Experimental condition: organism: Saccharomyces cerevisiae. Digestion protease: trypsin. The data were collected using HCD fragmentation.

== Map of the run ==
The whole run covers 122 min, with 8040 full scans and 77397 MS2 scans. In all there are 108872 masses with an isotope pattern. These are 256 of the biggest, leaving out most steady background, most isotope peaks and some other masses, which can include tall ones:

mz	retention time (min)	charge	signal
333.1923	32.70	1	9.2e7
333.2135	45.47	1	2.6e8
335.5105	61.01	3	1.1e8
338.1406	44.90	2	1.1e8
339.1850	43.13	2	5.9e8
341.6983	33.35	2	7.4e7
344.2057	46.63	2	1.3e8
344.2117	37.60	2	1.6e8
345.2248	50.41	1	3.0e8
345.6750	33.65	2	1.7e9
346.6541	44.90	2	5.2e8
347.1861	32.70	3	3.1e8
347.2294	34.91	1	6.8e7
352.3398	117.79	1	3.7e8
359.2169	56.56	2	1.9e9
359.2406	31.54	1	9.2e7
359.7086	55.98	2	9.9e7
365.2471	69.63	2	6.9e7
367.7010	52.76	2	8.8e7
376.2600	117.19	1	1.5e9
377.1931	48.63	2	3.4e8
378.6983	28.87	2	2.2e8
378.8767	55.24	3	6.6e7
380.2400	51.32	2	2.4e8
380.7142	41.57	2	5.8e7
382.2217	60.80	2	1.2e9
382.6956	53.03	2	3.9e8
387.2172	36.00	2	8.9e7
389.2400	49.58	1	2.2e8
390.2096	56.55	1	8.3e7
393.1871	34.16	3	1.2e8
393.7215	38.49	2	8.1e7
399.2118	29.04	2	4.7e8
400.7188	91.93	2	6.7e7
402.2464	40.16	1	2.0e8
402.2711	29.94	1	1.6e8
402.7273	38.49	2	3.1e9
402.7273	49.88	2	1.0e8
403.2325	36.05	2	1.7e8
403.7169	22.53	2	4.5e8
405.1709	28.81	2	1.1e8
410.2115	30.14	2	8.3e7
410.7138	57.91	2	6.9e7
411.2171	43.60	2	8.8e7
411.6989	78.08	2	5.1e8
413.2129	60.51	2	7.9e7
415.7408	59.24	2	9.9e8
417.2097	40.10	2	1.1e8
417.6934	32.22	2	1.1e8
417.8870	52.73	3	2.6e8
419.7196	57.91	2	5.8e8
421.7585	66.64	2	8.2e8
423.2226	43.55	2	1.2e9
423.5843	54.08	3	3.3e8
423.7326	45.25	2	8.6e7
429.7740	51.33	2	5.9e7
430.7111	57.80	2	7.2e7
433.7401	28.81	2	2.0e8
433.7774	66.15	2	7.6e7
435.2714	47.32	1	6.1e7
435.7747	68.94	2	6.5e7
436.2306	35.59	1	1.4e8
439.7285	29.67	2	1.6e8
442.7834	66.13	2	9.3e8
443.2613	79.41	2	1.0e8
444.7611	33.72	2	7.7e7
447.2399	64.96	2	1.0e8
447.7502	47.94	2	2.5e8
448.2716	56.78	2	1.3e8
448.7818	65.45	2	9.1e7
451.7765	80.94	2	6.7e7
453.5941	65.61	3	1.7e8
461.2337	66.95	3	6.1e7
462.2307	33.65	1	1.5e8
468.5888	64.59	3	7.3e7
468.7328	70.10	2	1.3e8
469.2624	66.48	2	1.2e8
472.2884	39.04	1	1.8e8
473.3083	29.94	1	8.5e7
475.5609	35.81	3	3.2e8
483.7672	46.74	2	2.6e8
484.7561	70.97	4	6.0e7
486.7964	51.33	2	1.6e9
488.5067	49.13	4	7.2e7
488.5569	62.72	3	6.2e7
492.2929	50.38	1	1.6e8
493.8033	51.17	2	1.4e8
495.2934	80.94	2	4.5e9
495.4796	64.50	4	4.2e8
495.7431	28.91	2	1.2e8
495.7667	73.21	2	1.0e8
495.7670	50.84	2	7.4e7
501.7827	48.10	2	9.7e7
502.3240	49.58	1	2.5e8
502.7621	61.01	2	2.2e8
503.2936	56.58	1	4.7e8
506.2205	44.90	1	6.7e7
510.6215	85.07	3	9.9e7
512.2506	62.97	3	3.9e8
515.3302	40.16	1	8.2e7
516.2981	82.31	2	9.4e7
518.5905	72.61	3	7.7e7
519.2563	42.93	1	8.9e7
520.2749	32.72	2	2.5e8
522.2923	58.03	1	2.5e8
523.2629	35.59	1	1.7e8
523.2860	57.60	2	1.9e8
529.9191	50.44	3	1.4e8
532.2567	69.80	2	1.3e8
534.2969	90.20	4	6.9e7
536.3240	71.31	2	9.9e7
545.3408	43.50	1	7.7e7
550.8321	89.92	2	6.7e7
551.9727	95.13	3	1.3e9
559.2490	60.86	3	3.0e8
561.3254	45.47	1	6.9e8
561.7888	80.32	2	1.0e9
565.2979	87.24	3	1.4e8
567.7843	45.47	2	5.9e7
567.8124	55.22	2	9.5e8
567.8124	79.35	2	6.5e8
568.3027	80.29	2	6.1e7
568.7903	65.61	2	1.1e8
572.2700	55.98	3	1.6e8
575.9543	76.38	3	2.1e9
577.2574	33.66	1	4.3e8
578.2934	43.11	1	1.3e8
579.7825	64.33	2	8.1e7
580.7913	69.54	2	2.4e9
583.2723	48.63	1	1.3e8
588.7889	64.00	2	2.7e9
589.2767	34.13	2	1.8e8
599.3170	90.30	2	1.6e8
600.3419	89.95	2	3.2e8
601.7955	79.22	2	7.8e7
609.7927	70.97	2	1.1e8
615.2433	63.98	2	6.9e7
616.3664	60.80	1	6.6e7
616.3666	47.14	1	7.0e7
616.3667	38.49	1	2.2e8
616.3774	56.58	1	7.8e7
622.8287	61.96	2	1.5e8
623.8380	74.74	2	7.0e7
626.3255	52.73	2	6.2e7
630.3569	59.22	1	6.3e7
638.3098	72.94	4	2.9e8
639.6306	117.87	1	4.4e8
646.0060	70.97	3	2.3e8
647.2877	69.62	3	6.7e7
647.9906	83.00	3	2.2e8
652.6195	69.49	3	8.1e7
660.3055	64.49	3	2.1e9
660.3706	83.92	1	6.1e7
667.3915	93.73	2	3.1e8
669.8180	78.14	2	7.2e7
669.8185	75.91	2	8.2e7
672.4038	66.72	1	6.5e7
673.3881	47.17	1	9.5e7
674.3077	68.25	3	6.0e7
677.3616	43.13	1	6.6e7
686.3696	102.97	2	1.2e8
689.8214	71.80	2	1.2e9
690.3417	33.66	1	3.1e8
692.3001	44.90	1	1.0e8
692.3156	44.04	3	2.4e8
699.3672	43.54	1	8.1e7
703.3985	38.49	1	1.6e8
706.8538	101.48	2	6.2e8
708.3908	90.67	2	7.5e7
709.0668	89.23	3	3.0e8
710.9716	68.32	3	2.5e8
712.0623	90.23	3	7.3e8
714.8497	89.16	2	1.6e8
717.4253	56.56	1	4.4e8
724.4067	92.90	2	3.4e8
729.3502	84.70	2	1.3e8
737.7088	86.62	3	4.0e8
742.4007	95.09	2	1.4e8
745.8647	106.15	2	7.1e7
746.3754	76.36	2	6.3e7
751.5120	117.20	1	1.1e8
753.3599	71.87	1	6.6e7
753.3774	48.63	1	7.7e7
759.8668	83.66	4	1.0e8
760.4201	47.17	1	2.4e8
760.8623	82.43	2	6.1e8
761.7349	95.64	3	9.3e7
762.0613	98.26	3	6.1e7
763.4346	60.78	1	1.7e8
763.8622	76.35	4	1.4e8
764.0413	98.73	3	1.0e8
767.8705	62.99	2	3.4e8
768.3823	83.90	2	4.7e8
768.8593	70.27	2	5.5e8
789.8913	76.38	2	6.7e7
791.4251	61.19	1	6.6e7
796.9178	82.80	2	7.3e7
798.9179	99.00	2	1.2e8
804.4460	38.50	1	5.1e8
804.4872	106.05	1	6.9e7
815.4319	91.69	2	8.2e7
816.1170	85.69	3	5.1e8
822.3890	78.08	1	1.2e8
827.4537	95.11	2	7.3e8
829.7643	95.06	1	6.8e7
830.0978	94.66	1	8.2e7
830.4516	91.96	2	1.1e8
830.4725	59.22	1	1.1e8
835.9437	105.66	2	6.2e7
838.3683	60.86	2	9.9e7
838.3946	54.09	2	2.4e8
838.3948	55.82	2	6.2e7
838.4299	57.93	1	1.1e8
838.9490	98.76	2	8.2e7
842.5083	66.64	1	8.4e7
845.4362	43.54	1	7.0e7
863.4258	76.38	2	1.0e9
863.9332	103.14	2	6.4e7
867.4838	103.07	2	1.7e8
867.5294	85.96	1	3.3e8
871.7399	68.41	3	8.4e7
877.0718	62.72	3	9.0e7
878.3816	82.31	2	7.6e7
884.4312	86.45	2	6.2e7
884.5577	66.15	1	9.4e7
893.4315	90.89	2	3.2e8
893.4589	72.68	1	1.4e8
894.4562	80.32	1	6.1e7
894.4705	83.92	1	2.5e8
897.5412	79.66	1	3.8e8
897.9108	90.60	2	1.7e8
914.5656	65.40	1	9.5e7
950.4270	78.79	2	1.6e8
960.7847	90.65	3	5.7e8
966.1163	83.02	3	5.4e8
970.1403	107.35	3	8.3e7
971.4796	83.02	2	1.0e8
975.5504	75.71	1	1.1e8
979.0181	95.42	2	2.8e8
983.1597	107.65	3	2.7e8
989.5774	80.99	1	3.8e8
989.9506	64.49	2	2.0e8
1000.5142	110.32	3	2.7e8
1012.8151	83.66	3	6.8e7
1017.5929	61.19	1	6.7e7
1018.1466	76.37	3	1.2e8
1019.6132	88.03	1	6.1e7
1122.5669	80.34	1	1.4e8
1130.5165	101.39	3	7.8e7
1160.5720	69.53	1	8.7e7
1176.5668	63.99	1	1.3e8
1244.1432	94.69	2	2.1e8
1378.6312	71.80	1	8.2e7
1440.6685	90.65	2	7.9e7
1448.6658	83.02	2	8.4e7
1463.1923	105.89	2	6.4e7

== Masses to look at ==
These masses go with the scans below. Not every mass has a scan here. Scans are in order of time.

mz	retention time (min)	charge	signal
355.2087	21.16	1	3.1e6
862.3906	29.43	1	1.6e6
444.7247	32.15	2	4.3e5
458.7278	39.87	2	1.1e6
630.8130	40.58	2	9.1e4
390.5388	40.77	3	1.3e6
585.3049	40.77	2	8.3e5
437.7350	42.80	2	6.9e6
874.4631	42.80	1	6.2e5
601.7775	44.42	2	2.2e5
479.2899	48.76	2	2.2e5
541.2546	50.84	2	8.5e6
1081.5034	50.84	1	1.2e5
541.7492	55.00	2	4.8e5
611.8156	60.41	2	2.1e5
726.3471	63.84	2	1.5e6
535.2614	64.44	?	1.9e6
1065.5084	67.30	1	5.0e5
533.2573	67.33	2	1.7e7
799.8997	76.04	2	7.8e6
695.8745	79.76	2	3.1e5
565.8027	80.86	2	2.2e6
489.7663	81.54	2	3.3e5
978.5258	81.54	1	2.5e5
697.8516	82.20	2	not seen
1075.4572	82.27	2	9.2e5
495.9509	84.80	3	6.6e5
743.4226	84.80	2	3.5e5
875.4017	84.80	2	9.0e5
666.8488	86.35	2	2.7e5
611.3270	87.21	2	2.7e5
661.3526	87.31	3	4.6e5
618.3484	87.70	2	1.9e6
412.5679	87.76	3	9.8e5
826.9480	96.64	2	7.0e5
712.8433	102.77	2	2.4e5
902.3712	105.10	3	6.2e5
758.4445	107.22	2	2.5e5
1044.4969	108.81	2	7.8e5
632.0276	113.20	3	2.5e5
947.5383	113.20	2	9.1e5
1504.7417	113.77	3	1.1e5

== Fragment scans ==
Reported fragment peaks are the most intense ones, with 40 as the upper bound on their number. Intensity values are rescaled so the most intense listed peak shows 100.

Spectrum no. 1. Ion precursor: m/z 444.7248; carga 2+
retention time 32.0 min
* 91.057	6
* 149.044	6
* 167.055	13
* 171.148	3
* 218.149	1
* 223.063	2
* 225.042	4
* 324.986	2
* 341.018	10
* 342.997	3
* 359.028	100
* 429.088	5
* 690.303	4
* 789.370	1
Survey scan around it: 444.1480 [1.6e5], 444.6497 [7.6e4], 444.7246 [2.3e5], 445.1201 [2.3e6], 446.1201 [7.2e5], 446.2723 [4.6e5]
Ions assigned:
690.303: y7
789.370: y8 +V
171.148: a2
Assignment: VVGNDAGEK (prob. 90%)

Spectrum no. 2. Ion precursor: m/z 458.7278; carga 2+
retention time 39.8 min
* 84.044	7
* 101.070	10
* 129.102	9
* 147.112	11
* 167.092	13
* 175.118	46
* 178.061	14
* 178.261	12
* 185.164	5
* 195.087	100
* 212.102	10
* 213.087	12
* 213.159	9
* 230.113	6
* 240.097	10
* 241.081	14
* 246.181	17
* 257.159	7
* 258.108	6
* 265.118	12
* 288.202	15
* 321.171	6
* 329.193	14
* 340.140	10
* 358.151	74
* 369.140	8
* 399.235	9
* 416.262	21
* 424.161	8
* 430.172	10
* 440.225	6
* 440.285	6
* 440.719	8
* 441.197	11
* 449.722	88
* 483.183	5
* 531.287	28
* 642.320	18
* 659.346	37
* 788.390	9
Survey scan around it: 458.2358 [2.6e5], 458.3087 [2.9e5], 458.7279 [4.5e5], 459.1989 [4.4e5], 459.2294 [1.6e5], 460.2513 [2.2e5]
Ions assigned:
175.118: y1 +R
288.202: y2 +I
416.262: y3 +Q
531.287: y4 +D
659.346: y5 +Q
788.390: y6 +E
258.108: b2 +QE
399.235: y3-17
642.320: y5-17
321.171: y5-18(2+)
240.097: b2-18
241.081: b2-17
369.140: b3-17
483.183: b4-18
101.070: a1
230.113: a2
449.722: p-18(2+)
84.044: imm E-18
Assignment: QEQDQIR (prob. 99%)

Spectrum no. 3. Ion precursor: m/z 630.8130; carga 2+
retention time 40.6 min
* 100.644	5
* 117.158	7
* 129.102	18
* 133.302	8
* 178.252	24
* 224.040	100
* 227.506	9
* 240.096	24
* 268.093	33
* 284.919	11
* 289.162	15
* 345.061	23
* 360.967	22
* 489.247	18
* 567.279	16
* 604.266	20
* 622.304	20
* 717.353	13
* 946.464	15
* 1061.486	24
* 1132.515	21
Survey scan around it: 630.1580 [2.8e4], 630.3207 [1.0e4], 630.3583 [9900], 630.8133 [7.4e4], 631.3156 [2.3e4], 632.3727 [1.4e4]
Ions assigned:
289.162: y2 +NR
489.247: y4 +AE
604.266: y5 +N[Deamidated]
717.353: y6 +I
1061.486: y9 +NTE
1132.515: y10 +A
622.304: p-17(2+)
Assignment: KANTEIN[Deamidated]AENR (prob. 95%)

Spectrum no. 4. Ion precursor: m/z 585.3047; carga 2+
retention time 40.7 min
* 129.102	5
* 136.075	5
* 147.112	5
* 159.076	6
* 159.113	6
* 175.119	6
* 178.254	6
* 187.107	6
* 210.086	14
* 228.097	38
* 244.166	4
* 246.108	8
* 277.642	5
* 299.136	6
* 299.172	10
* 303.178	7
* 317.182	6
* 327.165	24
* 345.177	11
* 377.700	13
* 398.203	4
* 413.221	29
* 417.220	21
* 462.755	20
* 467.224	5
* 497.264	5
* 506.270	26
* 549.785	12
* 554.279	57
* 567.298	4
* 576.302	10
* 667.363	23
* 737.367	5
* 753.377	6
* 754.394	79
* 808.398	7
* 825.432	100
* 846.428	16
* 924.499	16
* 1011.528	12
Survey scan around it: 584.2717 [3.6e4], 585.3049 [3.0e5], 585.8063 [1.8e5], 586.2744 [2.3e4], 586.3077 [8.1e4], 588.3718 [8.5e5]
Ions assigned:
175.119: y1 +R
303.178: y2 +Q
417.220: y3 +N
554.279: y4 +H
667.363: y5 +I
754.394: y6 +S
377.700: y6(2+)
825.432: y7 +A
413.221: y7(2+)
924.499: y8 +V
462.755: y8(2+)
1011.528: y9 +S
506.270: y9(2+)
549.785: y10(2+) +S
159.076: b2 +AS
246.108: b3 +S
345.177: b4 +V
737.367: y6-17
808.398: y7-17
497.264: y9-18(2+)
228.097: b3-18
327.165: b4-18
398.203: b5-18
317.182: a4
576.302: p-18(2+)
159.113: internal-SV-28
187.107: internal-SV
Assignment: ASSVASIHNQR (prob. 99%)

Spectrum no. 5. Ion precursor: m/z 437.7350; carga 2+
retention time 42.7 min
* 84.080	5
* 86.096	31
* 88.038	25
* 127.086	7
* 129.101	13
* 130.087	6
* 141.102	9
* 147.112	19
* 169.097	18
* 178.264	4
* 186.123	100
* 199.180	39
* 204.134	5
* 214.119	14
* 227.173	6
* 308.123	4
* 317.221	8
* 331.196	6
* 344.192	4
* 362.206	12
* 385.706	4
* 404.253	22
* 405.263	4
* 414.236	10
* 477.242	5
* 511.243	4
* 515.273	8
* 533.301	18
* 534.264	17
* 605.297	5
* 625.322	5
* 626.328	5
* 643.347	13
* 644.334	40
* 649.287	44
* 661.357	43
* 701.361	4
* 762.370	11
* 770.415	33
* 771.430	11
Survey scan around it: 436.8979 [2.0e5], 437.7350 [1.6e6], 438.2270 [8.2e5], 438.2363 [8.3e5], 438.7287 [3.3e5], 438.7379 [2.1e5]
Ions assigned:
147.112: y1 +K
317.221: y3 +GI
404.253: y4 +S
533.301: y5 +E
661.357: y6 +Q
214.119: b2 +NV
130.087: y1-17
515.273: y5-18
643.347: y6-18
644.334: y6-17
186.123: a2
86.096: imm L/I
Assignment: NVQESGIK (prob. 99%)

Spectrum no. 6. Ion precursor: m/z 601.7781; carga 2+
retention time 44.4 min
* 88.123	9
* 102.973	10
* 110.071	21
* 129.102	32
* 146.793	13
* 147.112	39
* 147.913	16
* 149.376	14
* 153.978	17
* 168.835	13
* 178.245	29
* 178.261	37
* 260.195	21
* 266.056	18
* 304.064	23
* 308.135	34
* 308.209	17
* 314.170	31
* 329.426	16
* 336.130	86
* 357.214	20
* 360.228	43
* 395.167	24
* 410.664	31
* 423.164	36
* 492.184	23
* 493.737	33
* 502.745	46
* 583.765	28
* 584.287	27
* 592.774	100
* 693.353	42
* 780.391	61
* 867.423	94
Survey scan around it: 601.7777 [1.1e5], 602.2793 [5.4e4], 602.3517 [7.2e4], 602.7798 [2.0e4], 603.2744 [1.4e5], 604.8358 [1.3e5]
Ions assigned:
147.112: y1 +K
260.195: y2 +L
693.353: y6
780.391: y7 +S
867.423: y8 +S
502.745: y9(2+) +H
336.130: b3 +[-17.0265]-QSH
423.164: b4 +S
129.102: y1-18
493.737: y9-18(2+)
492.184: b5-18
308.135: a3
395.167: a4
592.774: p-18(2+)
110.071: imm H
Assignment: [-17.0265]-QSHSSGTTC[+71.0371]LK (prob. 90%)

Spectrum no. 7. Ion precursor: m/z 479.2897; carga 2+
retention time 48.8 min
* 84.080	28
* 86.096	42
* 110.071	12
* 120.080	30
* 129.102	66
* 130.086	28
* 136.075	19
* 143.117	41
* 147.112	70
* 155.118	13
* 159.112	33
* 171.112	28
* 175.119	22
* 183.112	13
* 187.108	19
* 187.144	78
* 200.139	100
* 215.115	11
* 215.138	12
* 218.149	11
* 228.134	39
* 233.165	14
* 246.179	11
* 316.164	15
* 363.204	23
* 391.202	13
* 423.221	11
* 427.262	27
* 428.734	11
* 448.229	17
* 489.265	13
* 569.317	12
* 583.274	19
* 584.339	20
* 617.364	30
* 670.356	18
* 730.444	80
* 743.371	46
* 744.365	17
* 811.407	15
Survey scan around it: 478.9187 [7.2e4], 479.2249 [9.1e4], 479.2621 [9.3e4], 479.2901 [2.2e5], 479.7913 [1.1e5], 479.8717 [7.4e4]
Ions assigned:
147.112: y1 +K
246.179: y2 +V
489.265: y4 +EN
617.364: y5 +K
730.444: y6 +I
228.134: b2 +NI
129.102: y1-18
130.086: y1-17
200.139: a2
84.080: imm K-17
86.096: imm L/I
Assignment: NIIKENVK (prob. 90%)

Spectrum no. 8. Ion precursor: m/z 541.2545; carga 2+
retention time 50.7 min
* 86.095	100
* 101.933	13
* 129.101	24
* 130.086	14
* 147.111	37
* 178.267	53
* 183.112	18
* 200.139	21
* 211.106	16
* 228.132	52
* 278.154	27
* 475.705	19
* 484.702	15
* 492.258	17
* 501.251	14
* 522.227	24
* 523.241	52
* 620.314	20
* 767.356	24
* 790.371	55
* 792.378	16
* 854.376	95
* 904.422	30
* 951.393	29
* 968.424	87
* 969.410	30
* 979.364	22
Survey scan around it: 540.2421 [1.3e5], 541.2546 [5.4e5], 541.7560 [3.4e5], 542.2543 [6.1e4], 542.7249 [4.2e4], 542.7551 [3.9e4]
Ions assigned:
147.111: y1 +K
278.154: y2 +M
492.258: y4 +DV
620.314: y5 +Q
767.356: y6 +M[Oxidation]
854.376: y7 +S
968.424: y8 +N
228.132: b2 +IN
130.086: y1-17
904.422: y8-64
951.393: y8-17
475.705: y8-18(2+)
211.106: b2-17
200.139: a2
86.095: imm L/I
Assignment: INSM[Oxidation]QDVMK (prob. 99%)

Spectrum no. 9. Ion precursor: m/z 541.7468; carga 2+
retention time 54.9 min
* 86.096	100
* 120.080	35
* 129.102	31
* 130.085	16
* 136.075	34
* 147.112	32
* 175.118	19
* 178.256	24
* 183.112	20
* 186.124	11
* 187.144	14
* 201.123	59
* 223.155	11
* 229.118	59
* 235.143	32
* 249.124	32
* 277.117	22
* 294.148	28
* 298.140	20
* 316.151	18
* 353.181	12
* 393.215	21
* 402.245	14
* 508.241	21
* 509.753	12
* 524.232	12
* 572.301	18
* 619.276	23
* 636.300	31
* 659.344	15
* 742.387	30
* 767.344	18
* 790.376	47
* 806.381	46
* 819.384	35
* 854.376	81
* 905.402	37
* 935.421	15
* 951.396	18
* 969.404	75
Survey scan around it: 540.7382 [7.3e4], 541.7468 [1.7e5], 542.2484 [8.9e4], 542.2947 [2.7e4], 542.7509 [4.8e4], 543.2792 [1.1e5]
Relative to scan 8, the neutral mass is about 0.98 Da heavier. The peaks in common include scan 8's y1, y6 and y7. Moved by the same mass: scan 8's b2 to 229.118, y8 to 969.404.
Ions assigned:
147.112: y1 +K
294.148: y2 +M[Oxidation]
393.215: y3 +V
508.241: y4 +D
636.300: y5 +Q
767.344: y6 +M
854.376: y7 +S
969.404: y8 +N[Deamidated]
229.118: b2 +IN[Deamidated]
316.151: b3 +S
129.102: y1-18
130.085: y1-17
277.117: y2-17
572.301: y5-64
619.276: y5-17
790.376: y7-64
905.402: y8-64
951.396: y8-18
298.140: b3-18
201.123: a2
86.096: imm L/I
Assignment: IN[Deamidated]SMQDVM[Oxidation]K (prob. 99%)

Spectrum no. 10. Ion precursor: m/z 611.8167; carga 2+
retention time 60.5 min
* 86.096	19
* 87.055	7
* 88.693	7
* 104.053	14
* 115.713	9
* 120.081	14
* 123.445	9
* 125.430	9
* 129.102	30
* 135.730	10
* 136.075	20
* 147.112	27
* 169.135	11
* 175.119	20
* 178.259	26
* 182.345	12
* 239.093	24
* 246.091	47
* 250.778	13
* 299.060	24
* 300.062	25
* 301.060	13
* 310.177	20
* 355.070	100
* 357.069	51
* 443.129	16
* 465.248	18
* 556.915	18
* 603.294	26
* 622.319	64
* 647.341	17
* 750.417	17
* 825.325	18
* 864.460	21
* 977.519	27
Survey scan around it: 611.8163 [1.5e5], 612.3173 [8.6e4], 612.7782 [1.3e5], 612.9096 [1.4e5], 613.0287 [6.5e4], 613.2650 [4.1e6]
Ions assigned:
147.112: y1 +K
310.177: y2 +Y
622.319: y5 +PSQ
750.417: y6 +K
864.460: y7 +N
246.091: b2 +MN
129.102: y1-18
86.096: imm L/I
87.055: imm N
104.053: imm M
136.075: imm Y
Assignment: MNLNKPSQYK (prob. 99%)

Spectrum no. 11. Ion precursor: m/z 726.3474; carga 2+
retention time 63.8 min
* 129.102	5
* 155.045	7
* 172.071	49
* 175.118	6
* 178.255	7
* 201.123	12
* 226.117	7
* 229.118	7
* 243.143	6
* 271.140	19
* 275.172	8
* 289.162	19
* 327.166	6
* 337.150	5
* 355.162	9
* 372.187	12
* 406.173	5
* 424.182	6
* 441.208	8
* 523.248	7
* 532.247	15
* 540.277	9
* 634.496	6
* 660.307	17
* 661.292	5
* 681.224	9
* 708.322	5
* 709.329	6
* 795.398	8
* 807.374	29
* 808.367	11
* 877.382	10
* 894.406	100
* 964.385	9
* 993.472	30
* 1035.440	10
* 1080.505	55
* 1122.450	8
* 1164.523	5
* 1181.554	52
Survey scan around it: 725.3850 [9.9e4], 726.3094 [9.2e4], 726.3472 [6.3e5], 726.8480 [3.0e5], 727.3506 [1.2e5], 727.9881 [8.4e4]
Ions assigned:
175.118: y1 +R
289.162: y2 +N
532.247: y4 +QD
660.307: y5 +Q
807.374: y6 +F
894.406: y7 +S
993.472: y8 +V
1080.505: y9 +S
1181.554: y10 +T
172.071: b2 +GN
271.140: b3 +V
372.187: b4 +T
877.382: y7-17
1164.523: y10-17
155.045: b2-17
355.162: b4-17
441.208: b5-18
540.277: b6-18
243.143: a3
201.123: internal-VT
Assignment: GNVTSVSFQQDNR (prob. 99%)

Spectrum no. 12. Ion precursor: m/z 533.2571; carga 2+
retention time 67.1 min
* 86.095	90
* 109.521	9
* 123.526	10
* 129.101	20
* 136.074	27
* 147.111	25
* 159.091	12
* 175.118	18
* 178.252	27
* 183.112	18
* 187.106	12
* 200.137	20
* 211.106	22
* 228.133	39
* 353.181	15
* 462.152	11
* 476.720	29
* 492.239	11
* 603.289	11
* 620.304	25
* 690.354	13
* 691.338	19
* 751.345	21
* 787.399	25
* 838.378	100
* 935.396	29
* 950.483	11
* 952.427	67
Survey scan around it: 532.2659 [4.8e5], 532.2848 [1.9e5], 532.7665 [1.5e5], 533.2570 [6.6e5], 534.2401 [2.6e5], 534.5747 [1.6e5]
Relative to scan 8, the neutral mass is about 15.99 Da lighter. The peaks in common include that scan's b2, y1 and y5. Shifted by that mass: that scan's y6 to 751.345, y7 to 838.378, y8 to 952.427.
Ions assigned:
147.111: y1 +K
492.239: y4 +DVM
620.304: y5 +Q
751.345: y6 +M
838.378: y7 +S
952.427: y8 +N
476.720: y8(2+)
228.133: b2 +IN
129.101: y1-18
603.289: y5-17
935.396: y8-17
211.106: b2-17
200.137: a2
86.095: imm L/I
Assignment: INSMQDVMK (prob. 99%)

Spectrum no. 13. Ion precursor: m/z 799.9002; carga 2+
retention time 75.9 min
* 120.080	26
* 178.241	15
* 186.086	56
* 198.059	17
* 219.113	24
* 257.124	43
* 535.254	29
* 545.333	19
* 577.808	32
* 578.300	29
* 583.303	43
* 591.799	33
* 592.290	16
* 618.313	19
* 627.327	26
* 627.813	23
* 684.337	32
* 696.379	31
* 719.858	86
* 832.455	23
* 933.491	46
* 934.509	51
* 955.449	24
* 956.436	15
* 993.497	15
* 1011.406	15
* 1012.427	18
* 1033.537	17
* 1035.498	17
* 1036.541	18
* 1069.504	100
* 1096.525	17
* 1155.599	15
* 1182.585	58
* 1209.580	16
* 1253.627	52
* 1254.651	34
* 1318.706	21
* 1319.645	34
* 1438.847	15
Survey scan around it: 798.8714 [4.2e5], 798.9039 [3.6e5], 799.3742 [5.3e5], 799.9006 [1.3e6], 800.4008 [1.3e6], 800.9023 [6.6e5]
Ions assigned:
219.113: b2 +FA
583.303: b5 +VQH
696.379: b6 +I
955.449: b9 +SGD
1069.504: b11 +GG
535.254: b11(2+)
1182.585: b12 +L
591.799: b12(2+)
1253.627: b13 +A
627.327: b13(2+)
684.337: b14(2+) +N
719.858: b15(2+) +A
618.313: b13-18(2+)
186.086: internal-AN
257.124: internal-ANA
120.080: imm F
Assignment: FAVQHISGDGGLANAAA (prob. 99%)

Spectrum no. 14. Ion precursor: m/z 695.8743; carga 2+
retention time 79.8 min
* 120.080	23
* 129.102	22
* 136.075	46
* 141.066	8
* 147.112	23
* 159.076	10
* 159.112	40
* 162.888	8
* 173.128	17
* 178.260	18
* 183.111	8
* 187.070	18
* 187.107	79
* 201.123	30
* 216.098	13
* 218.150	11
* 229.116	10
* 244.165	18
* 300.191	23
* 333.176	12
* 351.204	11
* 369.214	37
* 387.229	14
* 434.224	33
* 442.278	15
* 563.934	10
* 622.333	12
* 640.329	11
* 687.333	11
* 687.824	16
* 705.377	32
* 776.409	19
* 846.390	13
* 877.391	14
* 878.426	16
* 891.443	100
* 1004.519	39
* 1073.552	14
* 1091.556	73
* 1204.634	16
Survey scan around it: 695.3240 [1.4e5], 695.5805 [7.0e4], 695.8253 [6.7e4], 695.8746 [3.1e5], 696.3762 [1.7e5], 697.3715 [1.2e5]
Ions assigned:
147.112: y1 +K
218.150: y2 +A
333.176: y3 +D
434.224: y4 +T
705.377: y7 +TAV
776.409: y8 +A
891.443: y9 +N[Deamidated]
1004.519: y10 +L
1091.556: y11 +S
1204.634: y12 +I
187.107: b2 +SV
300.191: b3 +I
387.229: b4 +S
129.102: y1-18
201.123: y2-17
1073.552: y11-18
369.214: b4-18
159.112: a2
159.076: internal-N[Deamidated]A-28
187.070: internal-N[Deamidated]A
229.116: internal-LN[Deamidated]
Assignment: SVISLN[Deamidated]ATAVTDAK (prob. 99%)

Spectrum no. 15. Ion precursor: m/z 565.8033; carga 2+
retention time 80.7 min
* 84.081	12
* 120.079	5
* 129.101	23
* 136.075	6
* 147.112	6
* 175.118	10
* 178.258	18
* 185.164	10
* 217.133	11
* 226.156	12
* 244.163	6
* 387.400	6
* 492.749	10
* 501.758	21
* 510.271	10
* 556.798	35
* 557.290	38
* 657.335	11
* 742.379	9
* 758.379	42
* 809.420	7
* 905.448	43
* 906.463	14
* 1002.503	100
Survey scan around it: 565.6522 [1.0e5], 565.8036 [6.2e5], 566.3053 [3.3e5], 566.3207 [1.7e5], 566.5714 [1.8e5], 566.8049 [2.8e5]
Ions assigned:
175.118: y1 +R
510.271: y4 +TSF
657.335: y5 +F
758.379: y6 +T
905.448: y7 +F
1002.503: y8 +P
501.758: y8(2+)
226.156: b2 +KP
809.420: b7
492.749: y8-18(2+)
556.798: p-18(2+)
557.290: p-17(2+)
84.081: imm K-17
120.079: imm F
Assignment: KPFTFTSFR (prob. 99%)

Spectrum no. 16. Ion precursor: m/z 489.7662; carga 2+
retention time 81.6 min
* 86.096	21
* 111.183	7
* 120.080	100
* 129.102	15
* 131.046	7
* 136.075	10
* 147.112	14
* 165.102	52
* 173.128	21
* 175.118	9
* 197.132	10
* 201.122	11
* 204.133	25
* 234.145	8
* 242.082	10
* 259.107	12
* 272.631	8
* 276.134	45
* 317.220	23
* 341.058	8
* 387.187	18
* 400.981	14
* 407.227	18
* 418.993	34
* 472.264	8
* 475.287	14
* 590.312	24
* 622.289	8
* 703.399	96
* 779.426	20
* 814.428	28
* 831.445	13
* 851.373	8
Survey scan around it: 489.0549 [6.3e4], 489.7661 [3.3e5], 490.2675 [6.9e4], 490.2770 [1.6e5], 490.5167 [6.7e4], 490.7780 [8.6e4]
Ions assigned:
147.112: y1 +K
204.133: y2 +G
317.220: y3 +L
475.287: y5 +SA
590.312: y6 +D
703.399: y7 +L
831.445: y8 +Q
276.134: b2 +FQ
129.102: y1-18
814.428: y8-17
407.227: y8-18(2+)
259.107: b2-17
387.187: internal-LDSA
86.096: imm L/I
120.080: imm F
Assignment: FQLDSALGK (prob. 99%)

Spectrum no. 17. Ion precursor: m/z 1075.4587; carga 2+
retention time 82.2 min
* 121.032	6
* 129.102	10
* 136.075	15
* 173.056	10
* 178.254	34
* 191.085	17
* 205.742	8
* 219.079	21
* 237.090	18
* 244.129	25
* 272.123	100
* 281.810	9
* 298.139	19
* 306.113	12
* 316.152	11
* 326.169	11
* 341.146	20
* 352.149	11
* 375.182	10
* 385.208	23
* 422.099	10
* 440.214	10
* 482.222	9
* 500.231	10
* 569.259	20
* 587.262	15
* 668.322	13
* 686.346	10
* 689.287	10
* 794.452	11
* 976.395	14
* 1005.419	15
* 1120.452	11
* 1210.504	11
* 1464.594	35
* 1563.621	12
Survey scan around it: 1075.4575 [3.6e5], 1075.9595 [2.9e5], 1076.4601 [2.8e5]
Ions assigned:
237.090: y2 +MS
1005.419: y9
1120.452: y10 +D
1464.594: y13 +TDQ
1563.621: y14 +V
173.056: b2 +DG
272.123: b3 +V
385.208: b4 +L
500.231: b5 +D
587.262: b6 +S
686.346: b7 +V
219.079: y2-18
306.113: y3-18
482.222: b5-18
569.259: b6-18
668.322: b7-18
244.129: a3
298.139: internal-LDS-18
316.152: internal-LDS
352.149: internal-STY
136.075: imm Y
Assignment: DGVLDSVTDQDSKDSTYSMS (prob. 90%)

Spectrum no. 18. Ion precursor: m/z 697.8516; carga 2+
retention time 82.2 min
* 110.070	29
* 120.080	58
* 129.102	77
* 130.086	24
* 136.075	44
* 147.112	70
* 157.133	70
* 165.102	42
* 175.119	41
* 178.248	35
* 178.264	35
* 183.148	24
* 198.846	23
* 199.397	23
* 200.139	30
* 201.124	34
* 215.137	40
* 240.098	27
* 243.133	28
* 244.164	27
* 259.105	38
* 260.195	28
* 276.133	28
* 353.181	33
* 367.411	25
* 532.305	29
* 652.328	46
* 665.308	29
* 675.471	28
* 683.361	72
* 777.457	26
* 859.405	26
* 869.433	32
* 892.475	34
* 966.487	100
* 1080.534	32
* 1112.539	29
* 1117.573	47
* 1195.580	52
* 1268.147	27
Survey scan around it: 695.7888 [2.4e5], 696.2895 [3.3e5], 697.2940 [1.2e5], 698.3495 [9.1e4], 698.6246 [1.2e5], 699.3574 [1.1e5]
Ions assigned:
175.119: y1 +R
683.361: y5
869.433: y6 +W
966.487: y7 +P
1080.534: y8 +N
1195.580: y9 +D
200.139: b2 +AK
Assignment: AKDNPWPQWPR (prob. 99%)

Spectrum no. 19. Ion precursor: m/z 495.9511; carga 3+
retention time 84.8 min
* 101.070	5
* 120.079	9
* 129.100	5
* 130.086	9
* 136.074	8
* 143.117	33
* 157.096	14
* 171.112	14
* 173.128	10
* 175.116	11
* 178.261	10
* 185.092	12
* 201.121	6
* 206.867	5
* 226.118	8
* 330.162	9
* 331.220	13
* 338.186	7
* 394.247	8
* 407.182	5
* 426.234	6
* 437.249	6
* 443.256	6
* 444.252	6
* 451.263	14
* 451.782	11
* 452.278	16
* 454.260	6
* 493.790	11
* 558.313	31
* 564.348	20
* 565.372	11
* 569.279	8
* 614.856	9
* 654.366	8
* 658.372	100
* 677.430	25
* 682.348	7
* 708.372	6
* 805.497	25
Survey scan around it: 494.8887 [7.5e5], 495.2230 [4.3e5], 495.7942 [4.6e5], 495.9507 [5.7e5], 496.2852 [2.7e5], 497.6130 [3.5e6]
Ions assigned:
175.116: y1 +R
331.220: y2 +R
437.249: y7(2+)
493.790: y8(2+) +I
558.313: y9(2+) +E
614.856: y10(2+) +L
658.372: y11(2+) +S
171.112: b2 +AV
143.117: a2
Assignment: AVSLEIVNITDRR (prob. 99%)
Further peaks fit a co-eluting peptide: SPQLLIYR (2+, m/z 495.29): b2 185.092, b4 426.234, y3 451.263, y4 564.348, y6 805.497

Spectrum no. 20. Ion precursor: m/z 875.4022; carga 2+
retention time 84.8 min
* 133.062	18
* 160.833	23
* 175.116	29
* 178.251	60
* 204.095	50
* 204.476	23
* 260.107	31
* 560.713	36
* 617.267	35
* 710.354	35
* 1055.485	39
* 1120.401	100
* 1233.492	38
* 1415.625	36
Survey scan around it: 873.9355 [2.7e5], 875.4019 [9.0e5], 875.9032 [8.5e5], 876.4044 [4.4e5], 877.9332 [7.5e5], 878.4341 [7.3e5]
Ions assigned:
133.062: y1 +N
204.095: y2 +A
260.107: b2 +MQ
1120.401: b10
1233.492: b11 +I
1415.625: b13-18
Assignment: MQSDTQEANDIVTLAN (prob. 90%)

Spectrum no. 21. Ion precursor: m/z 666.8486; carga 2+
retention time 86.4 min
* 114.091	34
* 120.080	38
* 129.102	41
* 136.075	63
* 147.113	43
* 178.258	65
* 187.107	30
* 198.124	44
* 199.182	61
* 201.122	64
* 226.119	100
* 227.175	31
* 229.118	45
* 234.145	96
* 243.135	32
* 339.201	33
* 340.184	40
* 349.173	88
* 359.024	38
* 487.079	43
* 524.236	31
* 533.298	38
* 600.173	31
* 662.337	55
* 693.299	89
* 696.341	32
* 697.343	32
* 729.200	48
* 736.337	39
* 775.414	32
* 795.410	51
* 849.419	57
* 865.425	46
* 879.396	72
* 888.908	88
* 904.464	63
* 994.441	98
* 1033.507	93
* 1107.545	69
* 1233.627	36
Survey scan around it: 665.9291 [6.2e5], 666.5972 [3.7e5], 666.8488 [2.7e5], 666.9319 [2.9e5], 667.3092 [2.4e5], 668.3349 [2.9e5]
Ions assigned:
147.113: y1 +K
234.145: y2 +S
349.173: y3 +D
533.298: y5 +AI
662.337: y6 +E
775.414: y7 +I
904.464: y8 +E
1033.507: y9 +E
1233.627: y11 +SI
187.107: b2 +VS
129.102: y1-18
Assignment: VSIEEIEAIDSK (prob. 99%)

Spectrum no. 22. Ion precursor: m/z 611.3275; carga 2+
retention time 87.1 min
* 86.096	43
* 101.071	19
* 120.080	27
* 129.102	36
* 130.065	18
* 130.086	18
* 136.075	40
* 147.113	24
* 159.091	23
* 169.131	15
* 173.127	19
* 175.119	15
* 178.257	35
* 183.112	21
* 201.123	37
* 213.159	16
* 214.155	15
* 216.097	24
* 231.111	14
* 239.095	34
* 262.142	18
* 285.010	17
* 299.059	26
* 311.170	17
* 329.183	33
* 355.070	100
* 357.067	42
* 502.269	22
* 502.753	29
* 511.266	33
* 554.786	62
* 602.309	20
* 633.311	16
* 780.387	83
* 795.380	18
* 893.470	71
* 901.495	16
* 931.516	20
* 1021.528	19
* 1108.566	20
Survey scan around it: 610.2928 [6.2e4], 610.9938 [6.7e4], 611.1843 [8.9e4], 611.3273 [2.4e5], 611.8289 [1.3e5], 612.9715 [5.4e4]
Ions assigned:
147.113: y1 +K
262.142: y2 +D
633.311: y5 +NEK
780.387: y6 +F
893.470: y7 +I
1021.528: y8 +Q
511.266: y8(2+)
1108.566: y9 +S
554.786: y9(2+)
201.123: b2 +LS
329.183: b3 +Q
129.102: y1-18
130.086: y1-17
502.269: y8-18(2+)
502.753: y8-17(2+)
183.112: b2-18
311.170: b3-18
173.127: a2
216.097: internal-SQ
86.096: imm L/I
101.071: imm Q
120.080: imm F
Assignment: LSQIFNEKDK (prob. 99%)

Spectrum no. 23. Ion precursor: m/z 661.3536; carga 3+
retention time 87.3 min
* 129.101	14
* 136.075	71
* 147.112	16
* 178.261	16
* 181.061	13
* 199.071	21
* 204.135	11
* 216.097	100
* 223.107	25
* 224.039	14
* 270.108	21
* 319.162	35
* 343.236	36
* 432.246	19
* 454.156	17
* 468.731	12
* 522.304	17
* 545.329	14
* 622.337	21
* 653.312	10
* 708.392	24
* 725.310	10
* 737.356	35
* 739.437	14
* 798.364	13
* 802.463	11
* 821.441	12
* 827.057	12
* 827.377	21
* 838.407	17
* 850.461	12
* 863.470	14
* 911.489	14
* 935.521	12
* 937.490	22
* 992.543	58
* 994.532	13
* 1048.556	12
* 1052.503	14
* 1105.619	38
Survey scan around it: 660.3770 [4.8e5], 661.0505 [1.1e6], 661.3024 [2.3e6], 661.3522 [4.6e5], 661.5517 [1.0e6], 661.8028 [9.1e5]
Ions assigned:
522.304: y4
863.470: y7 +NQV
432.246: y7(2+)
725.310: b7
838.407: b8 +I
1048.556: b10 +PI
Assignment: SNIGHTDIPIANQVFISR (prob. 90%)

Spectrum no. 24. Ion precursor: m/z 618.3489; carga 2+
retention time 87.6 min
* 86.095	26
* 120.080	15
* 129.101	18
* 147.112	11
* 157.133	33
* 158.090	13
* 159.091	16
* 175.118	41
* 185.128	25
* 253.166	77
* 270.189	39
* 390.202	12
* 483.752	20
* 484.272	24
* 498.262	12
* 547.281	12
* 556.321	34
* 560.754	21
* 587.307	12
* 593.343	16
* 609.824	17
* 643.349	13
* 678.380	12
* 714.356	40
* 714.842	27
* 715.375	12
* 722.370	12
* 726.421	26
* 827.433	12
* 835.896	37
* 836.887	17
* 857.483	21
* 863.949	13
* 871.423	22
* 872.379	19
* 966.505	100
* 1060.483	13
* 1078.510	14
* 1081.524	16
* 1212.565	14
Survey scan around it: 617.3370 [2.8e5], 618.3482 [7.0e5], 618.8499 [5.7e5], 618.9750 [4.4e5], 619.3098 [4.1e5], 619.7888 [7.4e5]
Ions assigned:
175.118: y1 +R
593.343: y5
722.370: y6 +E
966.505: y8 +PF
483.752: y8(2+)
270.189: b2 +LR
643.349: b5 +PFE
158.090: y1-17
253.166: b2-17
609.824: p-17(2+)
157.133: internal-IA-28
185.128: internal-IA
390.202: internal-FEI
86.095: imm L/I
120.080: imm F
Assignment: LRPFEIASFR (prob. 90%)

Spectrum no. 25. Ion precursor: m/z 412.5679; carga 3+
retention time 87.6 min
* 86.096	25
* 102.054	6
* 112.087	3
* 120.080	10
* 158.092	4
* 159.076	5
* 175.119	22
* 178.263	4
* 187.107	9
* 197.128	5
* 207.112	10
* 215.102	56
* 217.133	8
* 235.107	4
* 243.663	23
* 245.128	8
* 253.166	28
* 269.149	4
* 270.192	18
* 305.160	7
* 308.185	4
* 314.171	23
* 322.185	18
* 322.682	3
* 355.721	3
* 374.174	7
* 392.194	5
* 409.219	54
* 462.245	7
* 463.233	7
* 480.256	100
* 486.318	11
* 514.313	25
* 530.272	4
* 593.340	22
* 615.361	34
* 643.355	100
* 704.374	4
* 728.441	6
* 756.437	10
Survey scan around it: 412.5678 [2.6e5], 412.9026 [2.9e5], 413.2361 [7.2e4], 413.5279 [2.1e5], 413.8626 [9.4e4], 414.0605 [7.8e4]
The same neutral mass as scan 24, at another charge and at about the same time. Shared peaks include that scan's b2, b5, y1 and y5.
Ions assigned:
175.119: y1 +R
322.185: y2 +F
409.219: y3 +S
480.256: y4 +A
593.340: y5 +I
270.192: b2 +LR
514.313: b4 +PF
643.355: b5 +E
756.437: b6 +I
158.092: y1-17
305.160: y2-17
392.194: y3-17
462.245: y4-18
463.233: y4-17
704.374: y6-18
253.166: b2-17
486.318: a4
615.361: a5
728.441: a6
159.076: internal-AS
207.112: internal-SF-28
217.133: internal-PF-28
235.107: internal-SF
245.128: internal-PF
314.171: internal-EIA
374.174: internal-PFE
530.272: internal-RPFE
86.096: imm L/I
102.054: imm E
112.087: imm R-17
120.080: imm F
Assignment: LRPFEIASFR (prob. 99%)

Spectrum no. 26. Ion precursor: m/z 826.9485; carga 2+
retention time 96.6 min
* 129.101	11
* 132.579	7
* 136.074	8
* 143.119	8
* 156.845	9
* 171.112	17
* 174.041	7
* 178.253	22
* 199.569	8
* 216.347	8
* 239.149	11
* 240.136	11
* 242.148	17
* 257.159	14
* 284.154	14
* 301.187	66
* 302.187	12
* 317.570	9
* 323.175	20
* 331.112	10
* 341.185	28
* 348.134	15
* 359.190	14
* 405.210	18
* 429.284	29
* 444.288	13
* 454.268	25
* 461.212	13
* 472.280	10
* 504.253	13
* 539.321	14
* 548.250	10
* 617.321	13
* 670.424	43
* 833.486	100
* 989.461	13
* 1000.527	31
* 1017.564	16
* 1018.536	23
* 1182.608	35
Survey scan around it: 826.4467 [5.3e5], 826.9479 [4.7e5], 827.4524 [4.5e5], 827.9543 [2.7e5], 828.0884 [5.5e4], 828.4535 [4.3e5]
Ions assigned: nothing assigned
Assignment: not identified

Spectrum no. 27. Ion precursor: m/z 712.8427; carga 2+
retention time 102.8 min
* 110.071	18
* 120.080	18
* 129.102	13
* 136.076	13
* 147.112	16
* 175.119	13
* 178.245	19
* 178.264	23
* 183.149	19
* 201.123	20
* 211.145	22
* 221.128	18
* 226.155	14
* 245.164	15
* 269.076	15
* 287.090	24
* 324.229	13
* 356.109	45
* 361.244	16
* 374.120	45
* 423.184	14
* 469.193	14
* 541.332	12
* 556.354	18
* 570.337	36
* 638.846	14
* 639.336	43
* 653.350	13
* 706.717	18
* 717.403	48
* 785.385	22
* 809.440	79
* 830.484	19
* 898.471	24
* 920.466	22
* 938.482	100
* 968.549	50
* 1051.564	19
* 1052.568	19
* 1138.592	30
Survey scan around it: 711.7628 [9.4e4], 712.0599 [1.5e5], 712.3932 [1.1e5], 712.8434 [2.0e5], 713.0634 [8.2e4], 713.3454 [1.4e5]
Ions assigned:
147.112: y1 +K
361.244: y3 +TL
639.336: y5 +YD
809.440: y7 +GI
938.482: y8 +E
1051.564: y9 +I
1138.592: y10 +S
287.090: b2 +[Acetyl]-ED
374.120: b3 +S
129.102: y1-18
920.466: y8-18
269.076: b2-18
356.109: b3-18
469.193: b4-18
201.123: internal-SI
136.076: imm Y
1052.568: y9 M+1
Assignment: [Acetyl]-EDSIEGIYDTLK (prob. 80%)

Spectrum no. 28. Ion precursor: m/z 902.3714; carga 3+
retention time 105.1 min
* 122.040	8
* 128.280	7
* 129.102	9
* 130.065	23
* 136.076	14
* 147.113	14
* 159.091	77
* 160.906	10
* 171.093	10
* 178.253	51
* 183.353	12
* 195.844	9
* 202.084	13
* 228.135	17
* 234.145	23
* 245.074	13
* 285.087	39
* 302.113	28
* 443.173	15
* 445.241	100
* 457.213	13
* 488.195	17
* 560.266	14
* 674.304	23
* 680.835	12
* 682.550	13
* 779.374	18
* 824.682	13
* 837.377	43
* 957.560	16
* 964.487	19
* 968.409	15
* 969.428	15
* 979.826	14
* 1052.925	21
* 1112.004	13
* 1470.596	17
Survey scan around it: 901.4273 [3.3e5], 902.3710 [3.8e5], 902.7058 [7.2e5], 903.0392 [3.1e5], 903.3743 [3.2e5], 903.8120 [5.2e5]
Ions assigned:
147.113: y1 +K
234.145: y2 +S
445.241: y4 +PN
560.266: y5 +D
674.304: y6 +N
837.377: y7 +Y
968.409: y8 +M
1470.596: y12
1052.925: y17(2+)
302.113: b2 +WD
488.195: b3 +W
129.102: y1-18
202.084: internal-NS
136.076: imm Y
159.091: imm W
Assignment: WDWLDEFDKEDEEMYNDPNSK (prob. 99%)

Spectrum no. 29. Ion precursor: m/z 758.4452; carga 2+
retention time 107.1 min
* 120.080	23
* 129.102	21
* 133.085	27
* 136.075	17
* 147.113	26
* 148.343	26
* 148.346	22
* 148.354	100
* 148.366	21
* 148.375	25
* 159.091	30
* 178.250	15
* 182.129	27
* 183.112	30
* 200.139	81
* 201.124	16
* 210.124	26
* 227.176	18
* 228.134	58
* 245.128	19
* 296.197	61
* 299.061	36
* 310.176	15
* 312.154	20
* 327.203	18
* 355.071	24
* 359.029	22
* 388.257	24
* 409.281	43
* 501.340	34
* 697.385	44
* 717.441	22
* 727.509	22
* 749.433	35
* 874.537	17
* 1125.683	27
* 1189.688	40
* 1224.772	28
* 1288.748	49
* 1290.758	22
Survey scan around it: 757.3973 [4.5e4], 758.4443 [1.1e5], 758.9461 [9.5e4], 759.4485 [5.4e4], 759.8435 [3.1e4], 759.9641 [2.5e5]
Ions assigned:
147.113: y1 +K
388.257: y3 +QL
501.340: y4 +L
727.509: y6 +LL
874.537: y7 +M[Oxidation]
1189.688: y10 +SDL
1288.748: y11 +V
228.134: b2 +QV
327.203: b3 +V
129.102: y1-18
1125.683: y10-64
210.124: b2-18
310.176: b3-17
200.139: a2
749.433: p-18(2+)
Assignment: QVVSDLM[Oxidation]LLLQLK (prob. 99%)

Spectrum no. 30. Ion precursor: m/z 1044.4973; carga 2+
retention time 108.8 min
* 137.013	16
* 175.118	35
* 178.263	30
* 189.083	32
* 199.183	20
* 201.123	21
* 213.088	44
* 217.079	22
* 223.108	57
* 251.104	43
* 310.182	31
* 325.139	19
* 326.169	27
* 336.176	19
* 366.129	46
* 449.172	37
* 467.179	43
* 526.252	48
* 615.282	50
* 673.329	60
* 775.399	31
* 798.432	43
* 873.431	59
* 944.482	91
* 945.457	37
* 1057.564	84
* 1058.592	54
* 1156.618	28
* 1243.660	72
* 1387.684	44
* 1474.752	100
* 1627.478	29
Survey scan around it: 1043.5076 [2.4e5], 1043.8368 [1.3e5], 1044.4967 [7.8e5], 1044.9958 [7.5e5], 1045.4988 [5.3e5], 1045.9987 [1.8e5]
Ions assigned:
526.252: y4
673.329: y5 +F
873.431: y7 +SI
944.482: y8 +A
1057.564: y9 +I
1156.618: y10 +V
1243.660: y11 +S
1387.684: y13 +GS
1474.752: y14 +S
251.104: b2 +SY
366.129: b3 +D
467.179: b4 +T
449.172: b4-18
223.108: a2
201.123: internal-SI
Assignment: SYDTFSGSSVIASIFSEYK (prob. 99%)

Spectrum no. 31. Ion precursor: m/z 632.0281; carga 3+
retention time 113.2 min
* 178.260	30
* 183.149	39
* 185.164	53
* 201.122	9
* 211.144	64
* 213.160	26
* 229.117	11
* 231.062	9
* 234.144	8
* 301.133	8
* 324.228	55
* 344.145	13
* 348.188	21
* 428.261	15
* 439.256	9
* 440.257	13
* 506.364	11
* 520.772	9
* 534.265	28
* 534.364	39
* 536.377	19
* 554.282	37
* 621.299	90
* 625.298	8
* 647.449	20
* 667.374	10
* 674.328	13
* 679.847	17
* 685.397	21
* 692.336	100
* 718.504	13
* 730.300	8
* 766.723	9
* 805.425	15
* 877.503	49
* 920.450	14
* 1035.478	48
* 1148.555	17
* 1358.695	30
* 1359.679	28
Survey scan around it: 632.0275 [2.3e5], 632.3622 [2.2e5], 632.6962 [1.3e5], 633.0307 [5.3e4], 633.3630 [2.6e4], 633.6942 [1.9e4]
Ions assigned:
234.144: y2 +SK
348.188: y3 +N
534.265: y4 +W
621.299: y5 +S
692.336: y6 +A
805.425: y7 +L
920.450: y8 +D
1035.478: y9 +D
1148.555: y10 +I
1358.695: y12 +PL
679.847: y12(2+)
213.160: b2 +VL
536.377: b5 +PIL
674.328: y6-18
185.164: a2
183.149: internal-LP-28
201.122: internal-ID-28
211.144: internal-LP
229.117: internal-ID
231.062: internal-DD
324.228: internal-LPI
344.145: internal-IDD
439.256: internal-PLID
534.364: internal-PILPL
554.282: internal-PLIDD
647.449: internal-PILPLI
Assignment: VLPILPLIDDLASWNSK (prob. 99%)

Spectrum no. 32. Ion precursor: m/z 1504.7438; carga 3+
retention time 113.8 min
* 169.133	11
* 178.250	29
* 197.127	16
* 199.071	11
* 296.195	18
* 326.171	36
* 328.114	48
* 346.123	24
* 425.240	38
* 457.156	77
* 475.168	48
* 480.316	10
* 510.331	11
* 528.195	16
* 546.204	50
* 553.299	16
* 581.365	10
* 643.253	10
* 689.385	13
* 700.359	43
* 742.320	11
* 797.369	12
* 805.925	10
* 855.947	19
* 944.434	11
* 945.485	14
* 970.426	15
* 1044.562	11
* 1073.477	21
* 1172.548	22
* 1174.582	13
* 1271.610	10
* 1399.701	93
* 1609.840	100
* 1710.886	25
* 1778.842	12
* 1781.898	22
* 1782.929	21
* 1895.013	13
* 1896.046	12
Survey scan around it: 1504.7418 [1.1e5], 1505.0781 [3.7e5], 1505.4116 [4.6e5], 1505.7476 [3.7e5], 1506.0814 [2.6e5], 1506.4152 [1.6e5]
Ions assigned:
689.385: y6
945.485: y8 +QQ
1044.562: y9 +V
1399.701: y12 +PEE
700.359: y12(2+)
1609.840: y14 +PI
1710.886: y15 +T
855.947: y15(2+)
1781.898: y16 +A
1895.013: y17 +L
346.123: b3 +[Acetyl]-SDT
475.168: b4 +E
546.204: b5 +A
643.253: b6 +P
742.320: b7 +V
970.426: b9 +EV
328.114: b3-18
457.156: b4-18
528.195: b5-18
169.133: internal-PV-28
197.127: internal-PV
296.195: internal-PVV
326.171: internal-PVE
425.240: internal-PVEV
480.316: internal-PVVLA
553.299: internal-PVEVQ
581.365: internal-PVVLAT
Assignment: [Acetyl]-SDTEAPVEVQEDFEVVEEFTPVVLATPIPEEVQQAQTEIK (prob. 90%)

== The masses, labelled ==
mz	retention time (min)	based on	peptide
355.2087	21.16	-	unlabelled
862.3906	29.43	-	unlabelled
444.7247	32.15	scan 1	VVGNDAGEK
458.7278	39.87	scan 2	QEQDQIR
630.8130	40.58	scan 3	KANTEIN[Deamidated]AENR
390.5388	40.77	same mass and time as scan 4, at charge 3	ASSVASIHNQR
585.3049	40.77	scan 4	ASSVASIHNQR
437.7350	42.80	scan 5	NVQESGIK
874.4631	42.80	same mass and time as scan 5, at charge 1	NVQESGIK
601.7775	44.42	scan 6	[-17.0265]-QSHSSGTTC[+71.0371]LK
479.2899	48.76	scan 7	NIIKENVK
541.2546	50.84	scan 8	INSM[Oxidation]QDVMK
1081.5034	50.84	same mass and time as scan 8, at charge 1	INSM[Oxidation]QDVMK
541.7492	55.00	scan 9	IN[Deamidated]SMQDVM[Oxidation]K
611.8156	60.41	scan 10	MNLNKPSQYK
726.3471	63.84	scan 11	GNVTSVSFQQDNR
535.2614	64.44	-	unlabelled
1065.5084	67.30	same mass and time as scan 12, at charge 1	INSMQDVMK
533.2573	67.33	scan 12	INSMQDVMK
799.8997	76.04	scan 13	FAVQHISGDGGLANAAA
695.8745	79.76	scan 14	SVISLN[Deamidated]ATAVTDAK
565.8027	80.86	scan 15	KPFTFTSFR
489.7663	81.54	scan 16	FQLDSALGK
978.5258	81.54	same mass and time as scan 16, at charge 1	FQLDSALGK
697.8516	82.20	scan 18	AKDNPWPQWPR
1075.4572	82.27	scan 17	DGVLDSVTDQDSKDSTYSMS
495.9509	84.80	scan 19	AVSLEIVNITDRR
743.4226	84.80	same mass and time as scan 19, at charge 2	AVSLEIVNITDRR
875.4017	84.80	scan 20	MQSDTQEANDIVTLAN
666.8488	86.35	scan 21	VSIEEIEAIDSK
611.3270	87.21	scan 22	LSQIFNEKDK
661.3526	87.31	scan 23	SNIGHTDIPIANQVFISR
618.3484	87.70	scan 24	LRPFEIASFR
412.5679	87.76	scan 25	LRPFEIASFR
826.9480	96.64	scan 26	unlabelled
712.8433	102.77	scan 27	[Acetyl]-EDSIEGIYDTLK (uncertain)
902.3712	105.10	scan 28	WDWLDEFDKEDEEMYNDPNSK
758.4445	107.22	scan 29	QVVSDLM[Oxidation]LLLQLK
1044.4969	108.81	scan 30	SYDTFSGSSVIASIFSEYK
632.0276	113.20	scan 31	VLPILPLIDDLASWNSK
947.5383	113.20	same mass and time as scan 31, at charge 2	VLPILPLIDDLASWNSK
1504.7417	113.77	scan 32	[Acetyl]-SDTEAPVEVQEDFEVVEEFTPVVLATPIPEEVQQAQTEIK